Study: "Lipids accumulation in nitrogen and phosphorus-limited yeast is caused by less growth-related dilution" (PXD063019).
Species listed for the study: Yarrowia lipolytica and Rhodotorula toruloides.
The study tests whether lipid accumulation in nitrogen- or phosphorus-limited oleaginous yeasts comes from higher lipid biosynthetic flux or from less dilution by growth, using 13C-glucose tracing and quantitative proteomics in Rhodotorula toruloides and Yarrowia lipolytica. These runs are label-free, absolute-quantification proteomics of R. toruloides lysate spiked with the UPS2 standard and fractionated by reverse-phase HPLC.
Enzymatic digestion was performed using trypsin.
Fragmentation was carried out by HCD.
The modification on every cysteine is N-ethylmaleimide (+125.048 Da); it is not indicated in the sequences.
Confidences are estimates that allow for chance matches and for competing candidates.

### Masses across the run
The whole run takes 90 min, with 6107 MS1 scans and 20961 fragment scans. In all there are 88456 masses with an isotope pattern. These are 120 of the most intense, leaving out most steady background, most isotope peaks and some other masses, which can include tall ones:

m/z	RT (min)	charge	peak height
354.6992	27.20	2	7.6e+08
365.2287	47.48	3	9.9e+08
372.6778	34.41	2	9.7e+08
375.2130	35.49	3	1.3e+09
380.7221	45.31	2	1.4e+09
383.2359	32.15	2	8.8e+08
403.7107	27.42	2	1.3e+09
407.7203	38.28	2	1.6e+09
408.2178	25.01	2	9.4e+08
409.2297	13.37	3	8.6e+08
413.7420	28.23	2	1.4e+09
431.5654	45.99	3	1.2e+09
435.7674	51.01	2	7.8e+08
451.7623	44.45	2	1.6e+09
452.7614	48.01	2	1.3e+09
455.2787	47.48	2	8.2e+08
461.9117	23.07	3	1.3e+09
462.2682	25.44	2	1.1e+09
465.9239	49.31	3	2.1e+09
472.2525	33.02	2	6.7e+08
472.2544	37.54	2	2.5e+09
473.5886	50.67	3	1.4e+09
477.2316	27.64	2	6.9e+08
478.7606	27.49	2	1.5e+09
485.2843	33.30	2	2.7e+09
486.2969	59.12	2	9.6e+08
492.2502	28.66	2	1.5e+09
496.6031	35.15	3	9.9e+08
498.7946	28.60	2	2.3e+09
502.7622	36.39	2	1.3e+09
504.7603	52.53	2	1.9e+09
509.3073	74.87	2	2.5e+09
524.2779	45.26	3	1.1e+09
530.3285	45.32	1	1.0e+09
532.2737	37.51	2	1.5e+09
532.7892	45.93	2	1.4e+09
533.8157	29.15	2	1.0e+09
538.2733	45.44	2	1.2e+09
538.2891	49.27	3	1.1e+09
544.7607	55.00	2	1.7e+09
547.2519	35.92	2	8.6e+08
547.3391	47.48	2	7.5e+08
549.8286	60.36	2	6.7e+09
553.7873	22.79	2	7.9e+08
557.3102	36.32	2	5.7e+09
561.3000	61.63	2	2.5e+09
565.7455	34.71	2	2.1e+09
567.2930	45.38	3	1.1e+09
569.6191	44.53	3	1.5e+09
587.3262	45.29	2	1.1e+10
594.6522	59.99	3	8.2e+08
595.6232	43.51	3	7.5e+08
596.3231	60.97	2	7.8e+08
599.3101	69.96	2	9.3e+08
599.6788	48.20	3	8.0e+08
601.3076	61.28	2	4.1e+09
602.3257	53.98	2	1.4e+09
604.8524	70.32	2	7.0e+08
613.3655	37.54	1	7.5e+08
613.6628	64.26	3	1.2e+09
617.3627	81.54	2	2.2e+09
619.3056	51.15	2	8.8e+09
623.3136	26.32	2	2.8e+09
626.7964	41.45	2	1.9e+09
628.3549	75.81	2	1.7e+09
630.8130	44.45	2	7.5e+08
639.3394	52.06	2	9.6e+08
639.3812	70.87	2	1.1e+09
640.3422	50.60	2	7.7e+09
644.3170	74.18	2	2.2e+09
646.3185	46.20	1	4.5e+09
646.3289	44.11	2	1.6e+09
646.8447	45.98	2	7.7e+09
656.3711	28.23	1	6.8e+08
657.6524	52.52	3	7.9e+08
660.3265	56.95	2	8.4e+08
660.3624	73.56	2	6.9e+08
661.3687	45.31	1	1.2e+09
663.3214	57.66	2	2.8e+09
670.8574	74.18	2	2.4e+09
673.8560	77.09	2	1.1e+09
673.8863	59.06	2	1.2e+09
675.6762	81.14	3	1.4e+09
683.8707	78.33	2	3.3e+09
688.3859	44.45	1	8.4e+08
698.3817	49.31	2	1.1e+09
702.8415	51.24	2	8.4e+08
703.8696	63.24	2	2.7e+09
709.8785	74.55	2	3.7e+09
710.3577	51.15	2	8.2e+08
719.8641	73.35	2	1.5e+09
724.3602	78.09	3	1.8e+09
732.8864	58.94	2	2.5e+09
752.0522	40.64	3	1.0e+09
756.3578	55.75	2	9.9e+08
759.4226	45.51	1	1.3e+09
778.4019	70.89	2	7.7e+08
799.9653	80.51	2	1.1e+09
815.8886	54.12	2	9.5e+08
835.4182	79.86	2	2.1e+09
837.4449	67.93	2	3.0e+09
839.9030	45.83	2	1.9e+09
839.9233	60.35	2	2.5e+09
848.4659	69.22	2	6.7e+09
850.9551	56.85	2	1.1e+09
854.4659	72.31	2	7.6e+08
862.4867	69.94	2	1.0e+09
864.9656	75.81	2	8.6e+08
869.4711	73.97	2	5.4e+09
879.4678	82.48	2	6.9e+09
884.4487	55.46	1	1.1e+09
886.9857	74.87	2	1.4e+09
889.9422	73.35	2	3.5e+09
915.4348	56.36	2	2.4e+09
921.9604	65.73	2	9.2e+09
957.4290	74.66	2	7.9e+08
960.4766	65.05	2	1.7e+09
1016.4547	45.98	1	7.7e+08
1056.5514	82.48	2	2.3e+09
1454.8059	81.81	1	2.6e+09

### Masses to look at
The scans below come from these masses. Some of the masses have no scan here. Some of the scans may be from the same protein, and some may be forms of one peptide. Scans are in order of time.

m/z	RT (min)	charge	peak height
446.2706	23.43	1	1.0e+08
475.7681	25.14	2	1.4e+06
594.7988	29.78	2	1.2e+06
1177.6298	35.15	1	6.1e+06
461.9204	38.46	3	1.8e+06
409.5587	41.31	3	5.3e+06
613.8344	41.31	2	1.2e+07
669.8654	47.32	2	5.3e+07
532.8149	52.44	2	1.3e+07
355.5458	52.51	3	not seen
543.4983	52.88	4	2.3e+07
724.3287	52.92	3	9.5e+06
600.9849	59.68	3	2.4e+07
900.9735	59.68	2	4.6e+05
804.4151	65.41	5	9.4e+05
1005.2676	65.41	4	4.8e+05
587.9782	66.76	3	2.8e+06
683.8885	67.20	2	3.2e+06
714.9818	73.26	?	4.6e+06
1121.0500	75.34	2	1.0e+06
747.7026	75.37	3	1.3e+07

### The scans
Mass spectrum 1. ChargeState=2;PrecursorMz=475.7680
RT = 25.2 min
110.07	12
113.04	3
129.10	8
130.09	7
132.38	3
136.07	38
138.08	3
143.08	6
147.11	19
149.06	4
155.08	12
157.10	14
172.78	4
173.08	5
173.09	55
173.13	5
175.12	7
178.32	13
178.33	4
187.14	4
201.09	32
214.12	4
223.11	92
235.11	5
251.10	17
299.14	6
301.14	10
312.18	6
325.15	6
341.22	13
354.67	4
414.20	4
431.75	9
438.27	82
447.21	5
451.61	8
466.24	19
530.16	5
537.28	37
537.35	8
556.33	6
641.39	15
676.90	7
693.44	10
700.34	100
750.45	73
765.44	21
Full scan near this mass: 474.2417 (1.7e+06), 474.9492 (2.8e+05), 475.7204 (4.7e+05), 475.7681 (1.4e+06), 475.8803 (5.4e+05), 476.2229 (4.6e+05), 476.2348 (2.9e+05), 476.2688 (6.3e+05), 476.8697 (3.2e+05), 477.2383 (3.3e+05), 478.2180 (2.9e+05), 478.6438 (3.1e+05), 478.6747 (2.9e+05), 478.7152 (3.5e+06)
Matched peaks: 147.11 = y1 +K; 341.22 = y3 +PP; 438.27 = y4 +P; 693.44 = y7 +GVV; 750.45 = y8 +G; 201.09 = b2 +AE; 414.20 = b5 +GGV; 129.10 = y1-H2O; 130.09 = y1-NH3; 173.09 = a2; 214.12 = int GGV
Top candidate: AEGGVVPPPK [near certain]
From: ATP-dependent RNA helicase (FGENESH: predicted gene_13.221, A0A0K3CPZ5)

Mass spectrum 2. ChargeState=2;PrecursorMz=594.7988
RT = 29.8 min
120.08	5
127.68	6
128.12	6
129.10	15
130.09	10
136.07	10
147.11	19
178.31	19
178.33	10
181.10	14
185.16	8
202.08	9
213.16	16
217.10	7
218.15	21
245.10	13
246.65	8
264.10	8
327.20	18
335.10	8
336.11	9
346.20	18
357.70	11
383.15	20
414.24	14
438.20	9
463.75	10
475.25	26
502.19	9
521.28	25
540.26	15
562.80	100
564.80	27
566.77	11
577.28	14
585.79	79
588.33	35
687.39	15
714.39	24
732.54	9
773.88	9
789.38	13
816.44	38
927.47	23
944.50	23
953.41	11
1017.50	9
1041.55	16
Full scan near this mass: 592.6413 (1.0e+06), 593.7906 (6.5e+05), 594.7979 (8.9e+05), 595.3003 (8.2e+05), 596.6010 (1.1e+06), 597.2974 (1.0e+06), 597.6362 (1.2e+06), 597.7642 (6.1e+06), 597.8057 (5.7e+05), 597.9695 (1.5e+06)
Matched peaks: 147.11 = y1 +K; 218.15 = y2 +A; 346.20 = y3 +Q; 475.25 = y4 +E; 588.33 = y5 +L; 687.39 = y6 +V; 816.44 = y7 +E; 944.50 = y8 +Q; 1041.55 = y9 +P; 521.28 = y9(2+); 245.10 = b2 +M[Oxidation]P; 502.19 = b4 +QE; 129.10 = y1-H2O; 130.09 = y1-NH3; 927.47 = y8-NH3; 463.75 = y8-H2O(2+); 181.10 = b2-CH4SO; 438.20 = b4-CH4SO; 217.10 = a2; 562.80 = p-CH4SO(2+); 585.79 = p-H2O(2+); 185.16 = int VL-CO; 213.16 = int VL
Top candidate: M[Oxidation]PQEVLEQAK [near certain]
From: tRNA pseudouridine synthase 1 (FGENESH: predicted gene_9.132, A0A0K3CKG4)

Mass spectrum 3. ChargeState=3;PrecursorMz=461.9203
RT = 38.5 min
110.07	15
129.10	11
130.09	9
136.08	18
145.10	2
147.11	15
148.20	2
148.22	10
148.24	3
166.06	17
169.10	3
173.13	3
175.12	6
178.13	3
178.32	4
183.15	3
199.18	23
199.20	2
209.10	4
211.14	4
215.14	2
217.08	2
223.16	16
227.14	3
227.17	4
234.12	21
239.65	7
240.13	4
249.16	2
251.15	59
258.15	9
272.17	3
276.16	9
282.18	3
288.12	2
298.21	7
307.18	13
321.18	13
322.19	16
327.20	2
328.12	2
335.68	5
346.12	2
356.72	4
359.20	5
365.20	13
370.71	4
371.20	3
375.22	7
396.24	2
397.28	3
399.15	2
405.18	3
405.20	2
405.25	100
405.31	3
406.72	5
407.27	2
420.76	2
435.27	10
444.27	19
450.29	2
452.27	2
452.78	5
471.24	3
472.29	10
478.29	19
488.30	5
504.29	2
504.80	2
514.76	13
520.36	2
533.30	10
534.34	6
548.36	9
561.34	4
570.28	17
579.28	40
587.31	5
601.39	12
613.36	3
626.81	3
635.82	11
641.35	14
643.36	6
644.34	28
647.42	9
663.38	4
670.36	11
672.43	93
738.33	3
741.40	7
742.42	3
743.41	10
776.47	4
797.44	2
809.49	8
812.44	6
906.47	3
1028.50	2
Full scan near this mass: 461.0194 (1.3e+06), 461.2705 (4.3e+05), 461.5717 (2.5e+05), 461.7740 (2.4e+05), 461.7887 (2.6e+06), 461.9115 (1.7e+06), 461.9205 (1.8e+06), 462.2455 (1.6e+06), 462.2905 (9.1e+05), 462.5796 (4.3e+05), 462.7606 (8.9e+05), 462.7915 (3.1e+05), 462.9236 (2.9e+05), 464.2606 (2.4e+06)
Matched peaks: 175.12 = y1 +R; 272.17 = y2 +P; 359.20 = y3 +S; 472.29 = y4 +L; 587.31 = y5 +N[Deamidated]; 644.34 = y6 +G; 743.41 = y7 +V; 906.47 = y8 +Y; 365.20 = b3 +RAH; 478.29 = b4 +L; 239.65 = b4(2+); 641.35 = b5 +Y; 321.18 = b5(2+); 370.71 = b6(2+) +V; 797.44 = b7 +G; 450.29 = a4; 613.36 = a5; 110.07 = imm(H); 136.08 = imm(Y)
Top candidate: RAHLYVGN[Deamidated]LSPR [near certain]
From: Polyadenylate-binding protein (Rt10032_c11g4477, A0A511KJB6)

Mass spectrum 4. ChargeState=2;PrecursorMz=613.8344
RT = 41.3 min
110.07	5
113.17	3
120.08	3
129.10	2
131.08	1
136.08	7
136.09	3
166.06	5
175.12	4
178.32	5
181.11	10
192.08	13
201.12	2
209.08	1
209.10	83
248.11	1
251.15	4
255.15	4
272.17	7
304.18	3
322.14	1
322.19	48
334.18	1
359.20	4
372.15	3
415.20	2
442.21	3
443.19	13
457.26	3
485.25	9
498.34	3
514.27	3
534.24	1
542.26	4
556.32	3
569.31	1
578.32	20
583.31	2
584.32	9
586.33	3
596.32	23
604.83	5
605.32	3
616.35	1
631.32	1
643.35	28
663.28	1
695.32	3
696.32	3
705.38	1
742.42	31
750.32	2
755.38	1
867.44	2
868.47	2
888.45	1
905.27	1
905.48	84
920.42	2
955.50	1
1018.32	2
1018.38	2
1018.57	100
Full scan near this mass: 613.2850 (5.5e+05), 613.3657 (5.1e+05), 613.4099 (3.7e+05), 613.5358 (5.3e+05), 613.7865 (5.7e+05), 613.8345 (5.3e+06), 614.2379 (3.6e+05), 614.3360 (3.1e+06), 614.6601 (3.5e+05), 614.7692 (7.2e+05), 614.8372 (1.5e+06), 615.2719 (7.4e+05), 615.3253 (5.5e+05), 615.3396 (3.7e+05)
Relative to scan 3, the neutral mass is about 157.08 Da lighter. The peaks in common include that scan's y1, y2 and y3. Shifted by that mass: that scan's y7 to 586.33 (y5 here).
Matched peaks: 175.12 = y1 +R; 272.17 = y2 +P; 359.20 = y3 +S; 586.33 = y5 +NL; 643.35 = y6 +G; 742.42 = y7 +V; 905.48 = y8 +Y; 1018.57 = y9 +L; 578.32 = y10(2+) +H; 209.10 = b2 +AH; 322.19 = b3 +L; 485.25 = b4 +Y; 584.32 = b5 +V; 755.38 = b7 +GN; 868.47 = b8 +L; 955.50 = b9 +S; 255.15 = y2-NH3; 569.31 = y5-NH3; 888.45 = y8-NH3; 304.18 = b3-H2O; 181.11 = a2; 457.26 = a4; 556.32 = a5; 604.83 = p-H2O(2+); 605.32 = p-NH3(2+); 201.12 = int LS; 251.15 = int HL; 110.07 = imm(H); 136.08 = imm(Y)
Top candidate: AHLYVGNLSPR [near certain]
From: Polyadenylate-binding protein (Rt10032_c11g4477, A0A511KJB6)

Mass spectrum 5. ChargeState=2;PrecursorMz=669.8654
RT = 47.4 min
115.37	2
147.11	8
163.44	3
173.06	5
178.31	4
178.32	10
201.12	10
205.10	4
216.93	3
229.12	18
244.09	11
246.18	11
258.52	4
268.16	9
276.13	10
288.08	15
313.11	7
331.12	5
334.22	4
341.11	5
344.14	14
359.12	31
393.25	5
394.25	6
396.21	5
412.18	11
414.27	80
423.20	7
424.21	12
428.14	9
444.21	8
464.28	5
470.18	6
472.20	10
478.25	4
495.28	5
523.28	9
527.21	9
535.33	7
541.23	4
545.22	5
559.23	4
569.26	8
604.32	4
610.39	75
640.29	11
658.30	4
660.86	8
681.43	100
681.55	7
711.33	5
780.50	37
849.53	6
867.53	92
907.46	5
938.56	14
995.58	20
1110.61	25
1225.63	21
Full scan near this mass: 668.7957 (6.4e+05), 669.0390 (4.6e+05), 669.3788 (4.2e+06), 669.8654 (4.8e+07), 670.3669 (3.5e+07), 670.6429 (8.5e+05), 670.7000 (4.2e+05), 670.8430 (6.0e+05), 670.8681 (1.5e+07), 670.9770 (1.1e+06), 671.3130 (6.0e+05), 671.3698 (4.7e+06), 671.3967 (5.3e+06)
Matched peaks: 147.11 = y1 +K; 246.18 = y2 +V; 414.27 = y4 +PA; 610.39 = y6 +PV; 681.43 = y7 +A; 780.50 = y8 +V; 867.53 = y9 +S; 938.56 = y10 +A; 995.58 = y11 +G; 1110.61 = y12 +D; 1225.63 = y13 +D; 229.12 = b2 +ID; 344.14 = b3 +D; 472.20 = b5 +GA; 559.23 = b6 +S; 658.30 = b7 +V; 604.32 = y13-H2O(2+); 541.23 = b6-H2O; 640.29 = b7-H2O; 711.33 = b8-H2O; 201.12 = a2; 444.21 = a5; 660.86 = p-H2O(2+); 173.06 = int DG; 244.09 = int DGA; 268.16 = int VAP; 288.08 = int DDG; 331.12 = int DGAS; 359.12 = int DDGA; 464.28 = int PVPAV
Top candidate: IDDGASVAPVPAVK [near certain]
From: tRNA pseudouridine synthase 1 (FGENESH: predicted gene_9.132, A0A0K3CKG4)

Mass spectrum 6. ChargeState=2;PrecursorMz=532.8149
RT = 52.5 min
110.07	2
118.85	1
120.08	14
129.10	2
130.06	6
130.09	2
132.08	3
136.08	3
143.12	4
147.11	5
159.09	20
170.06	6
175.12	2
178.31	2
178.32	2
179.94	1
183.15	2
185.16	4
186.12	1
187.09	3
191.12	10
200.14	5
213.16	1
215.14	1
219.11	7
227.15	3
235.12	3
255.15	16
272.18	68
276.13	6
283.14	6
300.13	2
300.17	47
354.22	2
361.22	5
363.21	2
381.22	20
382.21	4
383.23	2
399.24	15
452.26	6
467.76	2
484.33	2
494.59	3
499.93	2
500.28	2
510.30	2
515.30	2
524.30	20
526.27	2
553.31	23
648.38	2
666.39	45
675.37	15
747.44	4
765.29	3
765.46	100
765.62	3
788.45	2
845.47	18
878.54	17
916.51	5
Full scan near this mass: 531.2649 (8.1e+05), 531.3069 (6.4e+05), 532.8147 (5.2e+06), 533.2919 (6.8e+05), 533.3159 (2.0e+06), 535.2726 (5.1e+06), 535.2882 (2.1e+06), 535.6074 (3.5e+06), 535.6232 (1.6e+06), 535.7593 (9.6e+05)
Matched peaks: 147.11 = y1 +K; 381.22 = y3 +PH; 452.26 = y4 +A; 553.31 = y5 +T; 666.39 = y6 +I; 765.46 = y7 +V; 383.23 = y7(2+); 878.54 = y8 +L; 300.17 = b2 +WL; 399.24 = b3 +V; 129.10 = y1-H2O; 130.09 = y1-NH3; 363.21 = y3-H2O; 648.38 = y6-H2O; 747.44 = y7-H2O; 272.18 = a2; 524.30 = p-NH3(2+); 185.16 = int LV-CO; 213.16 = int LV; 215.14 = int IT; 235.12 = int PH; 110.07 = imm(H); 159.09 = imm(W)
Top candidate: WLVITAPHK [near certain]
From: DUF7923 domain-containing protein (FGENESH: predicted gene_2.144, A0A0K3C5Z2)
Apparently also in the isolation window: FAGISLEQAK, charge 2, m/z 532.29; its peaks: 219.11 = b2; 276.13 = b3; 675.37 = y6; 788.45 = y7; 845.47 = y8; 916.51 = y9

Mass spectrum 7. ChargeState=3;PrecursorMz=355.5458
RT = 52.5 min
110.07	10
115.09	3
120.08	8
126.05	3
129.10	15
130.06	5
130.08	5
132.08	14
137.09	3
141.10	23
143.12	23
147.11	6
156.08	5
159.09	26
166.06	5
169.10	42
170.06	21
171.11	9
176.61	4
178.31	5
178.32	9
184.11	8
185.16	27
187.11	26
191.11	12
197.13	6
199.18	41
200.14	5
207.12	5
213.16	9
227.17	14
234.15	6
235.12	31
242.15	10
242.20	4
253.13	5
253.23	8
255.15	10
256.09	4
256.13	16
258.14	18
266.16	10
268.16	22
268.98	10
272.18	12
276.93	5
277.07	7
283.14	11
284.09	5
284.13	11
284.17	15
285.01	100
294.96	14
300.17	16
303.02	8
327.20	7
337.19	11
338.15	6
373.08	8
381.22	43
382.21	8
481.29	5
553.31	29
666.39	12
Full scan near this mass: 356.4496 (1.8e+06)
Same neutral mass as scan 6, in a different charge state and at about the same time. Recurring here: scan 6's b2, y1, y3, y5 and y6.
Matched peaks: 147.11 = y1 +K; 284.17 = y2 +H; 381.22 = y3 +P; 191.11 = y3(2+); 553.31 = y5 +TA; 666.39 = y6 +I; 300.17 = b2 +WL; 129.10 = y1-H2O; 130.08 = y1-NH3; 266.16 = y2-H2O; 272.18 = a2; 110.07 = imm(H); 159.09 = imm(W)
Top candidate: WLVITAPHK [near certain]
From: DUF7923 domain-containing protein (FGENESH: predicted gene_2.144, A0A0K3C5Z2)

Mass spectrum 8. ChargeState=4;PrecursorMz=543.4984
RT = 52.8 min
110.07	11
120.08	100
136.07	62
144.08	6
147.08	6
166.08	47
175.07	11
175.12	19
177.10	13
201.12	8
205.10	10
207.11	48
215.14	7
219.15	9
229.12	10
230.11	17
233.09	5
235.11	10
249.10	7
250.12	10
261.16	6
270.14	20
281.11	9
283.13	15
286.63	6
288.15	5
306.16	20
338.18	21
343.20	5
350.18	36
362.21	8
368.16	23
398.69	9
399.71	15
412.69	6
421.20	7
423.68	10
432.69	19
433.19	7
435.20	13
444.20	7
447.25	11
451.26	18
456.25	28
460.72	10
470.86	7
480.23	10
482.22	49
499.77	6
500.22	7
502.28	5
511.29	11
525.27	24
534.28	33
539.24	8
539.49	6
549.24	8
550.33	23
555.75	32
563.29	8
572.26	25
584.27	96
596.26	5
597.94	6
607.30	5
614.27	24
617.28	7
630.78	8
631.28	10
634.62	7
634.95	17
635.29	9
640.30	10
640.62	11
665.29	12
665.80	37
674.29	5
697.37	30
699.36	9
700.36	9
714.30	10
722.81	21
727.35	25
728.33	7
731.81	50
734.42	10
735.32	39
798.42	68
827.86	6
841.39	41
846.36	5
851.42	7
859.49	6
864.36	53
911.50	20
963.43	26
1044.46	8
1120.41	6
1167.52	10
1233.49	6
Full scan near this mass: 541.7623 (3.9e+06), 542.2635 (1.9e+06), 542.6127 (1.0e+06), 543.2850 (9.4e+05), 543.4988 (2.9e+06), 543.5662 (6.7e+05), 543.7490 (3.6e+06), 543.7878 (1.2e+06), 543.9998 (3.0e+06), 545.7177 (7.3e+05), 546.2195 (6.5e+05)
Matched peaks: 175.12 = y1 +R; 306.16 = y2 +M; 435.20 = y3 +E; 572.26 = y4 +H; 286.63 = y4(2+); 735.32 = y5 +Y; 368.16 = y5(2+); 864.36 = y6 +E; 432.69 = y6(2+); 963.43 = y7 +V; 482.22 = y7(2+); 555.75 = y8(2+) +F; 1167.52 = y9 +G; 584.27 = y9(2+); 665.80 = y10(2+) +Y; 444.20 = y10(3+); 722.81 = y11(2+) +N; 235.11 = b2 +SF; 500.22 = b4 +QH; 614.27 = b6 +GG; 727.35 = b7 +I; 841.39 = b8 +N; 421.20 = b8(2+); 846.36 = y6-H2O; 423.68 = y6-H2O(2+); 714.30 = y11-NH3(2+); 827.86 = y14-NH3(2+); 596.26 = b6-H2O; 412.69 = b8-NH3(2+); 1044.46 = b10-NH3; 207.11 = a2; 539.24 = p-NH3(4+); 177.10 = int GF-CO; 201.12 = int VE-CO; 205.10 = int GF; 229.12 = int VE; 110.07 = imm(H); 120.08 = imm(F); 136.07 = imm(Y); 539.49 = p-NH3(4+) isotope
Top candidate: SFQHGGINYGFVEYHEMR [near certain]
From: Polyadenylate-binding protein (Rt10032_c11g4477, A0A511KJB6)

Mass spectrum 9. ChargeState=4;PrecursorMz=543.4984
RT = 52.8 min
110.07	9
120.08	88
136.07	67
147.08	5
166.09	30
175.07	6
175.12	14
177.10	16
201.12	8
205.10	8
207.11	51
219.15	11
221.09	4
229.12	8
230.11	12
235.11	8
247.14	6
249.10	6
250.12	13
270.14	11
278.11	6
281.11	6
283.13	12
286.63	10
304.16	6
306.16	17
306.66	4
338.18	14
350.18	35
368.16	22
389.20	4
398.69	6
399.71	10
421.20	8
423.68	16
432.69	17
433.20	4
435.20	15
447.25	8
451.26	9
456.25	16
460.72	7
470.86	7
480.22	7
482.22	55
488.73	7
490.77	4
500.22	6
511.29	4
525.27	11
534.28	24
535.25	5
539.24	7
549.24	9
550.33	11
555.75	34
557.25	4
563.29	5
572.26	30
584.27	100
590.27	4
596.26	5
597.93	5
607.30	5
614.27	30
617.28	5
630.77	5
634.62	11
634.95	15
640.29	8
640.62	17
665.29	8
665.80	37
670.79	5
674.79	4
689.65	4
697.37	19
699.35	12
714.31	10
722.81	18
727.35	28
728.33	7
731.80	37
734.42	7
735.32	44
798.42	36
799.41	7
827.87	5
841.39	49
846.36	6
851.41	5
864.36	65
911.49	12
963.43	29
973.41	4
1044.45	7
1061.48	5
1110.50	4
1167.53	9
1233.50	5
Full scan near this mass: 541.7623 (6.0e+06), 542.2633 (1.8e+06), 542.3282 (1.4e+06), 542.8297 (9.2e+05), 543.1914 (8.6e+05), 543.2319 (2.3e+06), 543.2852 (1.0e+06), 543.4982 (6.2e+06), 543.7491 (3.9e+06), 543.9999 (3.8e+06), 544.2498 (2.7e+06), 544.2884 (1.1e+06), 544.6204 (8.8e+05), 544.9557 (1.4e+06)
Same precursor as scan 8 and at about the same time. The peaks in common include scan 8's y6, y6(2+), y7, y7(2+), y8(2+), y9, y9(2+) and y10(2+).
Matched peaks: 175.12 = y1 +R; 306.16 = y2 +M; 435.20 = y3 +E; 572.26 = y4 +H; 286.63 = y4(2+); 735.32 = y5 +Y; 368.16 = y5(2+); 864.36 = y6 +E; 432.69 = y6(2+); 963.43 = y7 +V; 482.22 = y7(2+); 1110.50 = y8 +F; 555.75 = y8(2+); 1167.53 = y9 +G; 584.27 = y9(2+); 665.80 = y10(2+) +Y; 235.11 = b2 +SF; 500.22 = b4 +QH; 557.25 = b5 +G; 614.27 = b6 +G; 727.35 = b7 +I; 841.39 = b8 +N; 421.20 = b8(2+); 1061.48 = b10 +YG; 846.36 = y6-H2O; 423.68 = y6-H2O(2+); 714.31 = y11-NH3(2+); 827.87 = y14-NH3(2+); 596.26 = b6-H2O; 1044.45 = b10-NH3; 207.11 = a2; 699.35 = a7; 539.24 = p-NH3(4+); 177.10 = int GF-CO; 201.12 = int VE-CO; 205.10 = int GF; 219.15 = int FV-CO; 221.09 = int YG; 229.12 = int VE; 247.14 = int FV; 250.12 = int NY-CO; 278.11 = int NY; 304.16 = int GFV; 110.07 = imm(H); 120.08 = imm(F); 136.07 = imm(Y)
Top candidate: SFQHGGINYGFVEYHEMR [near certain]
From: Polyadenylate-binding protein (Rt10032_c11g4477, A0A511KJB6)

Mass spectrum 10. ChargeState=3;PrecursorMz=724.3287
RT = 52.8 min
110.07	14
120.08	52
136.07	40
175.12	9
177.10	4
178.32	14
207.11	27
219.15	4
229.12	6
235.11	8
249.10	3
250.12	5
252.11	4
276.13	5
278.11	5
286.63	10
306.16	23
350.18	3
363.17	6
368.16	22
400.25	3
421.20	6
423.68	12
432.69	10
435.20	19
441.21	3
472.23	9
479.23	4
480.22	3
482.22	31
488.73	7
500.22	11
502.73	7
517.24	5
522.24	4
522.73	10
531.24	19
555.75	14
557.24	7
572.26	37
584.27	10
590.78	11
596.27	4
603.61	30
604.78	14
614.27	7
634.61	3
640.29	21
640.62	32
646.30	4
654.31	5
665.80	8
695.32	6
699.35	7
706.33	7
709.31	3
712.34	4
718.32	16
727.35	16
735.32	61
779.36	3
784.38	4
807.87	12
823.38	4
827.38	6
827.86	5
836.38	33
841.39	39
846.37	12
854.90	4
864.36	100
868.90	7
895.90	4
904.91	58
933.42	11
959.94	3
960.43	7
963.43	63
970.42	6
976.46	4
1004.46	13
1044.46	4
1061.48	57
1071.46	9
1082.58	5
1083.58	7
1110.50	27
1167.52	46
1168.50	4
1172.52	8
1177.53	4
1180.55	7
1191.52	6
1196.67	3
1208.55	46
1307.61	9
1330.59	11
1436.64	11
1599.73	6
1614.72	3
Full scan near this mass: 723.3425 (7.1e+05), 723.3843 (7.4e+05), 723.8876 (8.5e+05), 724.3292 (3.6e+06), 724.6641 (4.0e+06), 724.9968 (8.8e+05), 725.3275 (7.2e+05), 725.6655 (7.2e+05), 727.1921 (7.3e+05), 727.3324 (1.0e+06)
The same neutral mass as scan 8, in a different charge state and at about the same time. Recurring here: that scan's y6, y6(2+), y7, y7(2+), y8(2+), y9, y9(2+) and y10(2+).
Matched peaks: 175.12 = y1 +R; 306.16 = y2 +M; 435.20 = y3 +E; 572.26 = y4 +H; 286.63 = y4(2+); 735.32 = y5 +Y; 368.16 = y5(2+); 864.36 = y6 +E; 432.69 = y6(2+); 963.43 = y7 +V; 482.22 = y7(2+); 1110.50 = y8 +F; 555.75 = y8(2+); 1167.52 = y9 +G; 584.27 = y9(2+); 1330.59 = y10 +Y; 665.80 = y10(2+); 779.36 = y12(2+) +IN; 1614.72 = y13 +G; 807.87 = y13(2+); 836.38 = y14(2+) +G; 904.91 = y15(2+) +H; 603.61 = y15(3+); 695.32 = y17(3+) +FQ; 235.11 = b2 +SF; 363.17 = b3 +Q; 500.22 = b4 +H; 557.24 = b5 +G; 614.27 = b6 +G; 727.35 = b7 +I; 841.39 = b8 +N; 421.20 = b8(2+); 1004.46 = b9 +Y; 502.73 = b9(2+); 1061.48 = b10 +G; 531.24 = b10(2+); 1208.55 = b11 +F; 604.78 = b11(2+); 1307.61 = b12 +V; 654.31 = b12(2+); 1436.64 = b13 +E; 1599.73 = b14 +Y; 868.90 = b15(2+) +H; 933.42 = b16(2+) +E; 423.68 = y6-H2O(2+); 827.38 = y14-H2O(2+); 827.86 = y14-NH3(2+); 895.90 = y15-H2O(2+); 959.94 = y16-H2O(2+); 960.43 = y16-NH3(2+); 823.38 = b8-H2O; 1044.46 = b10-NH3; 522.24 = b10-H2O(2+); 522.73 = b10-NH3(2+); 1191.52 = b11-NH3; 207.11 = a2; 472.23 = a4; 976.46 = a9; 1180.55 = a11; 718.32 = p-H2O(3+); 229.12 = int VE; 250.12 = int NY-CO; 252.11 = int HGG; 276.13 = int FQ; 278.11 = int NY; 110.07 = imm(H); 120.08 = imm(F); 136.07 = imm(Y)
Top candidate: SFQHGGINYGFVEYHEMR [near certain]
From: Polyadenylate-binding protein (Rt10032_c11g4477, A0A511KJB6)

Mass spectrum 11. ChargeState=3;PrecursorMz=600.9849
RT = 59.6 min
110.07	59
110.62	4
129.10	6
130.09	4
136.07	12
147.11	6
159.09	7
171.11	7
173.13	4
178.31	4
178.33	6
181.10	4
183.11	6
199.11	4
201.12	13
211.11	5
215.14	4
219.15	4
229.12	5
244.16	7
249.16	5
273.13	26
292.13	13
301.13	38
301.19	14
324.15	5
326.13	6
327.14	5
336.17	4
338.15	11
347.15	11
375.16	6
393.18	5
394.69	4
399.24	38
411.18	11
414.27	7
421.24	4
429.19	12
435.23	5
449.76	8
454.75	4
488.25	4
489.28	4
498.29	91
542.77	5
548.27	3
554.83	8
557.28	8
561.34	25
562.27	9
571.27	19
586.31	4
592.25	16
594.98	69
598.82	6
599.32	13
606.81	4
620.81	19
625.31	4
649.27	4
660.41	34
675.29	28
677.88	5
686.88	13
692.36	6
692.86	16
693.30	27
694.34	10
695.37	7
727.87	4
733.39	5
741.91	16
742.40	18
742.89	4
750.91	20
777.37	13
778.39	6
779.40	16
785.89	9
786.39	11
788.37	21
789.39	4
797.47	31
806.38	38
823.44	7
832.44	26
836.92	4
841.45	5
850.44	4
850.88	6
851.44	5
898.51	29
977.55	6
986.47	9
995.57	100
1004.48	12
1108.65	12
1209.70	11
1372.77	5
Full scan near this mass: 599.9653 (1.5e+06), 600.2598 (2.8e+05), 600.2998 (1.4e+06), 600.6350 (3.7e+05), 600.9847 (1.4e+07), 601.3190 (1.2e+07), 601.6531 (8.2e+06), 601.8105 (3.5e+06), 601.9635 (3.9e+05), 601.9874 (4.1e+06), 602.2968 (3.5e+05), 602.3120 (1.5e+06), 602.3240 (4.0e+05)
Matched peaks: 147.11 = y1 +K; 244.16 = y2 +P; 301.19 = y3 +G; 414.27 = y4 +L; 561.34 = y5 +F; 660.41 = y6 +V; 797.47 = y7 +H; 399.24 = y7(2+); 898.51 = y8 +T; 449.76 = y8(2+); 995.57 = y9 +P; 498.29 = y9(2+); 1108.65 = y10 +L; 554.83 = y10(2+); 1209.70 = y11 +T; 1372.77 = y12 +Y; 686.88 = y12(2+); 750.91 = y13(2+) +Q; 832.44 = y14(2+) +Y; 301.13 = b2 +HY; 429.19 = b3 +Q; 592.25 = b4 +Y; 693.30 = b5 +T; 347.15 = b5(2+); 806.38 = b6 +L; 1004.48 = b8 +PT; 571.27 = b9(2+) +H; 620.81 = b10(2+) +V; 694.34 = b11(2+) +F; 779.40 = b13(2+) +LG; 129.10 = y1-H2O; 130.09 = y1-NH3; 977.55 = y9-H2O; 489.28 = y9-H2O(2+); 677.88 = y12-H2O(2+); 741.91 = y13-H2O(2+); 742.40 = y13-NH3(2+); 823.44 = y14-H2O(2+); 411.18 = b3-H2O; 675.29 = b5-H2O; 338.15 = b5-H2O(2+); 788.37 = b6-H2O; 394.69 = b6-H2O(2+); 986.47 = b8-H2O; 562.27 = b9-H2O(2+); 273.13 = a2; 778.39 = a6; 594.98 = p-H2O(3+); 171.11 = int LG; 181.10 = int PT-H2O; 199.11 = int PT; 215.14 = int TL; 292.13 = int YQ; 336.17 = int PTH; 375.16 = int QYT-H2O; 393.18 = int QYT; 435.23 = int PTHV; 110.07 = imm(H); 136.07 = imm(Y)
Top candidate: HYQYTLPTHVFLGPK [near certain]
From: tRNA pseudouridine synthase 1 (FGENESH: predicted gene_9.132, A0A0K3CKG4)

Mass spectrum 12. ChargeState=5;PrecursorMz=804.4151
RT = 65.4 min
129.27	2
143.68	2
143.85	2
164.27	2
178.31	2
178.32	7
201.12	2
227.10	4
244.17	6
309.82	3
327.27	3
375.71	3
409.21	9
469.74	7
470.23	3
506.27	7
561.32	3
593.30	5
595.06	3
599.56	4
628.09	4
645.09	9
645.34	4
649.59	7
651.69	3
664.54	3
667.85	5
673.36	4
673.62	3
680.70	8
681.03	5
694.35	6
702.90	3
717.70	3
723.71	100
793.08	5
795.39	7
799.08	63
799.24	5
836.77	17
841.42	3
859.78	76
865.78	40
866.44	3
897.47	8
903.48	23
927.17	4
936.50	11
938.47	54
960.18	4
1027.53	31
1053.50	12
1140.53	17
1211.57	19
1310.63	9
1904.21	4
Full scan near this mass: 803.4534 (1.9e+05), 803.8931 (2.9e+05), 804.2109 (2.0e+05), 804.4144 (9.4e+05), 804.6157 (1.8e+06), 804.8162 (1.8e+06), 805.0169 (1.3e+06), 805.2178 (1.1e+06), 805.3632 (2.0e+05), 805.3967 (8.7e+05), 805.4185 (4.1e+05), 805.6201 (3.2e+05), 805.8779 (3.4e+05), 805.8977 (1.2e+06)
Matched peaks: 506.27 = y4; 593.30 = y5 +S; 694.35 = y6 +T; 841.42 = y7 +F; 938.47 = y8 +P; 469.74 = y8(2+); 1053.50 = y9 +D; 1140.53 = y10 +S; 1211.57 = y11 +A; 1310.63 = y12 +V; 651.69 = b19(3+); 680.70 = b20(3+) +S; 723.71 = b21(3+) +E; 799.08 = b23(3+) +PE; 836.77 = b24(3+) +L; 865.78 = b25(3+) +S; 903.48 = b26(3+) +I; 936.50 = b27(3+) +V; 960.18 = b28(3+) +A; 1027.53 = b30(3+) +SD; 201.12 = int LS; 227.10 = int EP
Top candidate: NPSARPAVRPNRPQTAPAASEPELSIVASDPFTSPAYR [very likely]
From: DUF7923 domain-containing protein (FGENESH: predicted gene_2.144, A0A0K3C5Z2)

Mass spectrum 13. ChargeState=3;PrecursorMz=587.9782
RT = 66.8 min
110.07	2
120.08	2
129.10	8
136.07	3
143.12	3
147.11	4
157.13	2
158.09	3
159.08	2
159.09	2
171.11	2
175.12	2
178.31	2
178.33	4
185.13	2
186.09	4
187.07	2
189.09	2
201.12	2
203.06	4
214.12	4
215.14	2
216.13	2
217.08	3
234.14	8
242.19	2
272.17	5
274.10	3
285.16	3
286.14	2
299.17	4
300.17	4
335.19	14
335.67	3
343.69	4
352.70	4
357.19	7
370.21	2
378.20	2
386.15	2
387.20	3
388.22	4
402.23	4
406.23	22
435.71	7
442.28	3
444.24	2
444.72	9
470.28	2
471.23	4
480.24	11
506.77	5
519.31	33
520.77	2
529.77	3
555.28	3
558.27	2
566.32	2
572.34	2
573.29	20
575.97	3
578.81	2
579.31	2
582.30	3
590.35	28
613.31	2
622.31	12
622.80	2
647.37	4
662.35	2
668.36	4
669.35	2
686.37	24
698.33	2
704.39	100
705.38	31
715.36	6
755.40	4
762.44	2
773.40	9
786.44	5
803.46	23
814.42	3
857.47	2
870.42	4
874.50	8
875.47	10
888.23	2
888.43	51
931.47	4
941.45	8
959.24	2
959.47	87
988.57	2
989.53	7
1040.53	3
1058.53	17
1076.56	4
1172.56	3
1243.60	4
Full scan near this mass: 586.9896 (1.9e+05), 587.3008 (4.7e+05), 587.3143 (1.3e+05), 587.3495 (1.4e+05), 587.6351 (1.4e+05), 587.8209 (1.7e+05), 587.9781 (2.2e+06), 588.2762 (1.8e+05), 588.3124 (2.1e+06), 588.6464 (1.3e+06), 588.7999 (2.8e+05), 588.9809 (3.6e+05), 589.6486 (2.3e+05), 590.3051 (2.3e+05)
Matched peaks: 147.11 = y1 +K; 234.14 = y2 +S; 335.19 = y3 +T; 406.23 = y4 +A; 519.31 = y5 +L; 590.35 = y6 +A; 704.39 = y7 +N; 352.70 = y7(2+); 803.46 = y8 +V; 402.23 = y8(2+); 874.50 = y9 +A; 989.53 = y10 +D; 1076.56 = y11 +S; 242.19 = b2 +KL; 444.24 = b4 +DS; 573.29 = b5 +E; 686.37 = b6 +L; 343.69 = b6(2+); 773.40 = b7 +S; 387.20 = b7(2+); 888.43 = b8 +D; 444.72 = b8(2+); 959.47 = b9 +A; 480.24 = b9(2+); 1058.53 = b10 +V; 529.77 = b10(2+); 622.31 = b12(2+) +NA; 129.10 = y1-H2O; 216.13 = y2-H2O; 388.22 = y4-H2O; 572.34 = y6-H2O; 786.44 = y8-NH3; 857.47 = y9-NH3; 555.28 = b5-H2O; 668.36 = b6-H2O; 755.40 = b7-H2O; 378.20 = b7-H2O(2+); 870.42 = b8-H2O; 435.71 = b8-H2O(2+); 941.45 = b9-H2O; 471.23 = b9-H2O(2+); 1040.53 = b10-H2O; 520.77 = b10-H2O(2+); 613.31 = b12-H2O(2+); 931.47 = a9; 582.30 = p-NH3(3+); 143.12 = int AV-CO; 157.13 = int AL-CO; 158.09 = int NA-CO; 159.08 = int DA-CO; 171.11 = int AV; 185.13 = int AL; 186.09 = int NA; 187.07 = int DA; 189.09 = int TS; 201.12 = int LS; 203.06 = int DS; 214.12 = int VN; 217.08 = int SE; 274.10 = int SDA; 285.16 = int AVN; 286.14 = int DAV; 299.17 = int NAL; 370.21 = int NALA
Top candidate: KLDSELSDAVNALATSK [near certain]
From: DUF4211 domain-containing protein (FGENESH: predicted gene_12.77, A0A0K3CS93)

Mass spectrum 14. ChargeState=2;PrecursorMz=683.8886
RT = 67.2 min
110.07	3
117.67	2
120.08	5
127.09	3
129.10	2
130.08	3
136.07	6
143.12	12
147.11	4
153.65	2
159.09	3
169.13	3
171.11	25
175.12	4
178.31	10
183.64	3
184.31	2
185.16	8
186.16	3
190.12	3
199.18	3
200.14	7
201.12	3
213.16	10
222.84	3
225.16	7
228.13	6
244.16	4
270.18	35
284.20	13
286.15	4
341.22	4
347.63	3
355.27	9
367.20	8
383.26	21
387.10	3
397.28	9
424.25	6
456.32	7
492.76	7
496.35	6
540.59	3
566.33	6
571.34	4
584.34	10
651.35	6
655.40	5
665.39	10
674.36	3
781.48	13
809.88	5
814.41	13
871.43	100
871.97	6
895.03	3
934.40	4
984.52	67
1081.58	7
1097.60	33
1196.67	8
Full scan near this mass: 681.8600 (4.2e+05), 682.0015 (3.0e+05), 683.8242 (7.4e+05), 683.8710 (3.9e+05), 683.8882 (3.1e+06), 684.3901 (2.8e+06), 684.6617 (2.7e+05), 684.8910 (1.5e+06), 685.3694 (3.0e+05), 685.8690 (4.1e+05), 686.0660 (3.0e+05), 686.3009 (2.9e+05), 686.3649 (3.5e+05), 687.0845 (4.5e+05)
Matched peaks: 147.11 = y1 +K; 367.20 = y3 +GY; 651.35 = y6 +NGI; 814.41 = y7 +Y; 871.43 = y8 +G; 984.52 = y9 +I; 492.76 = y9(2+); 1097.60 = y10 +L; 1196.67 = y11 +V; 171.11 = b2 +VA; 270.18 = b3 +V; 383.26 = b4 +L; 496.35 = b5 +I; 129.10 = y1-H2O; 143.12 = a2; 355.27 = a4; 185.16 = int VL-CO; 213.16 = int VL; 228.13 = int GIG; 284.20 = int AVL; 397.28 = int AVLI; 136.07 = imm(Y)
Top candidate: VAVLIGYNGIGYK [near certain]
From: tRNA pseudouridine synthase 1 (FGENESH: predicted gene_9.132, A0A0K3CKG4)

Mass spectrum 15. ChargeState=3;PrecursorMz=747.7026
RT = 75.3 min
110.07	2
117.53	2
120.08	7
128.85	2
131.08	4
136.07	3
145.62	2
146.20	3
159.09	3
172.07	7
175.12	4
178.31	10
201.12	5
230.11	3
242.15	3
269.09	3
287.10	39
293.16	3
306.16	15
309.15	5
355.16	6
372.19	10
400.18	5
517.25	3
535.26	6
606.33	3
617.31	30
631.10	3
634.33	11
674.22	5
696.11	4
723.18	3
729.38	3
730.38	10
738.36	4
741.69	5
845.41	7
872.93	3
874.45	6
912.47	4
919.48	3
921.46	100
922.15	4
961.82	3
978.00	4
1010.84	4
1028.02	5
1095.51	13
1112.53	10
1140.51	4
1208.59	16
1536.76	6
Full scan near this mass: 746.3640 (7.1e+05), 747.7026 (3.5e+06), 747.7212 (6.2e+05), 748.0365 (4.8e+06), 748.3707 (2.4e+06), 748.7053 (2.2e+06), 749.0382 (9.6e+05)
Matched peaks: 175.12 = y1 +R; 306.16 = y2 +M; 617.31 = y5 +PVD; 309.15 = y5(2+); 730.38 = y6 +I; 845.41 = y7 +D; 1095.51 = y9 +SY; 1208.59 = y10 +I; 872.93 = y15(2+); 921.46 = y16(2+) +P; 978.00 = y17(2+) +I; 172.07 = b2 +GN; 287.10 = b3 +D; 400.18 = b4 +I; 517.25 = b10(2+); 269.09 = b3-H2O; 372.19 = a4; 741.69 = p-H2O(3+); 201.12 = int IS; 535.26 = int PNVSH; 634.33 = int PNVSHV; 110.07 = imm(H); 136.07 = imm(Y)
Top candidate: GNDIPNVSHVISYDIPVDMR [near certain]
From: ATP-dependent RNA helicase (FGENESH: predicted gene_13.221, A0A0K3CPZ5)

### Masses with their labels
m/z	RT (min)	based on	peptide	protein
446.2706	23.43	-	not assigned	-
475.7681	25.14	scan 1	AEGGVVPPPK	ATP-dependent RNA helicase (A0A0K3CPZ5)
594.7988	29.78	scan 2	M[Oxidation]PQEVLEQAK	tRNA pseudouridine synthase 1 (A0A0K3CKG4)
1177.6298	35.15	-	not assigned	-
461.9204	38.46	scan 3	RAHLYVGN[Deamidated]LSPR	Polyadenylate-binding protein (A0A511KJB6)
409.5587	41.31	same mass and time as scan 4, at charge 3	AHLYVGNLSPR	Polyadenylate-binding protein (A0A511KJB6)
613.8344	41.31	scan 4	AHLYVGNLSPR	Polyadenylate-binding protein (A0A511KJB6)
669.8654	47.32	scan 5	IDDGASVAPVPAVK	tRNA pseudouridine synthase 1 (A0A0K3CKG4)
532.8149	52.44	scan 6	WLVITAPHK	DUF7923 domain-containing protein (A0A0K3C5Z2)
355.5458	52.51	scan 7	WLVITAPHK	DUF7923 domain-containing protein (A0A0K3C5Z2)
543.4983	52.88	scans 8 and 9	SFQHGGINYGFVEYHEMR	Polyadenylate-binding protein (A0A511KJB6)
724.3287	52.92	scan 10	SFQHGGINYGFVEYHEMR	Polyadenylate-binding protein (A0A511KJB6)
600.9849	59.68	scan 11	HYQYTLPTHVFLGPK	tRNA pseudouridine synthase 1 (A0A0K3CKG4)
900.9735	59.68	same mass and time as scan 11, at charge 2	HYQYTLPTHVFLGPK	tRNA pseudouridine synthase 1 (A0A0K3CKG4)
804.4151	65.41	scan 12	NPSARPAVRPNRPQTAPAASEPELSIVASDPFTSPAYR	DUF7923 domain-containing protein (A0A0K3C5Z2)
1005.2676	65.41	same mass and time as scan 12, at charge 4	NPSARPAVRPNRPQTAPAASEPELSIVASDPFTSPAYR	DUF7923 domain-containing protein (A0A0K3C5Z2)
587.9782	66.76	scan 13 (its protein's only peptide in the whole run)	KLDSELSDAVNALATSK	DUF4211 domain-containing protein (A0A0K3CS93) (rests on one peptide)
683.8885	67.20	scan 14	VAVLIGYNGIGYK	tRNA pseudouridine synthase 1 (A0A0K3CKG4)
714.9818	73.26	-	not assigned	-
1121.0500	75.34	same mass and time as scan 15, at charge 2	GNDIPNVSHVISYDIPVDMR	ATP-dependent RNA helicase (A0A0K3CPZ5)
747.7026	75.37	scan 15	GNDIPNVSHVISYDIPVDMR	ATP-dependent RNA helicase (A0A0K3CPZ5)

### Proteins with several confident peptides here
- Scans 1 and 15: 2 peptides of ATP-dependent RNA helicase (FGENESH: predicted gene_13.221, A0A0K3CPZ5). These scans cover residues 315-324 and 920-939 of its 1021 residues.
- Scans 2, 5, 11 and 14: 4 peptides of tRNA pseudouridine synthase 1 (FGENESH: predicted gene_9.132, A0A0K3CKG4). These scans cover residues 26-39, 152-164, 270-284 and 344-353 of its 594 residues.
- Scans 3, 4, 8, 9 and 10: 3 peptides of Polyadenylate-binding protein (Rt10032_c11g4477, A0A511KJB6). These scans cover residues 27-38 and 64-81 of its 406 residues.
- Scans 6, 7 and 12: 2 peptides of DUF7923 domain-containing protein (FGENESH: predicted gene_2.144, A0A0K3C5Z2). These scans cover residues 133-170 and 240-248 of its 739 residues.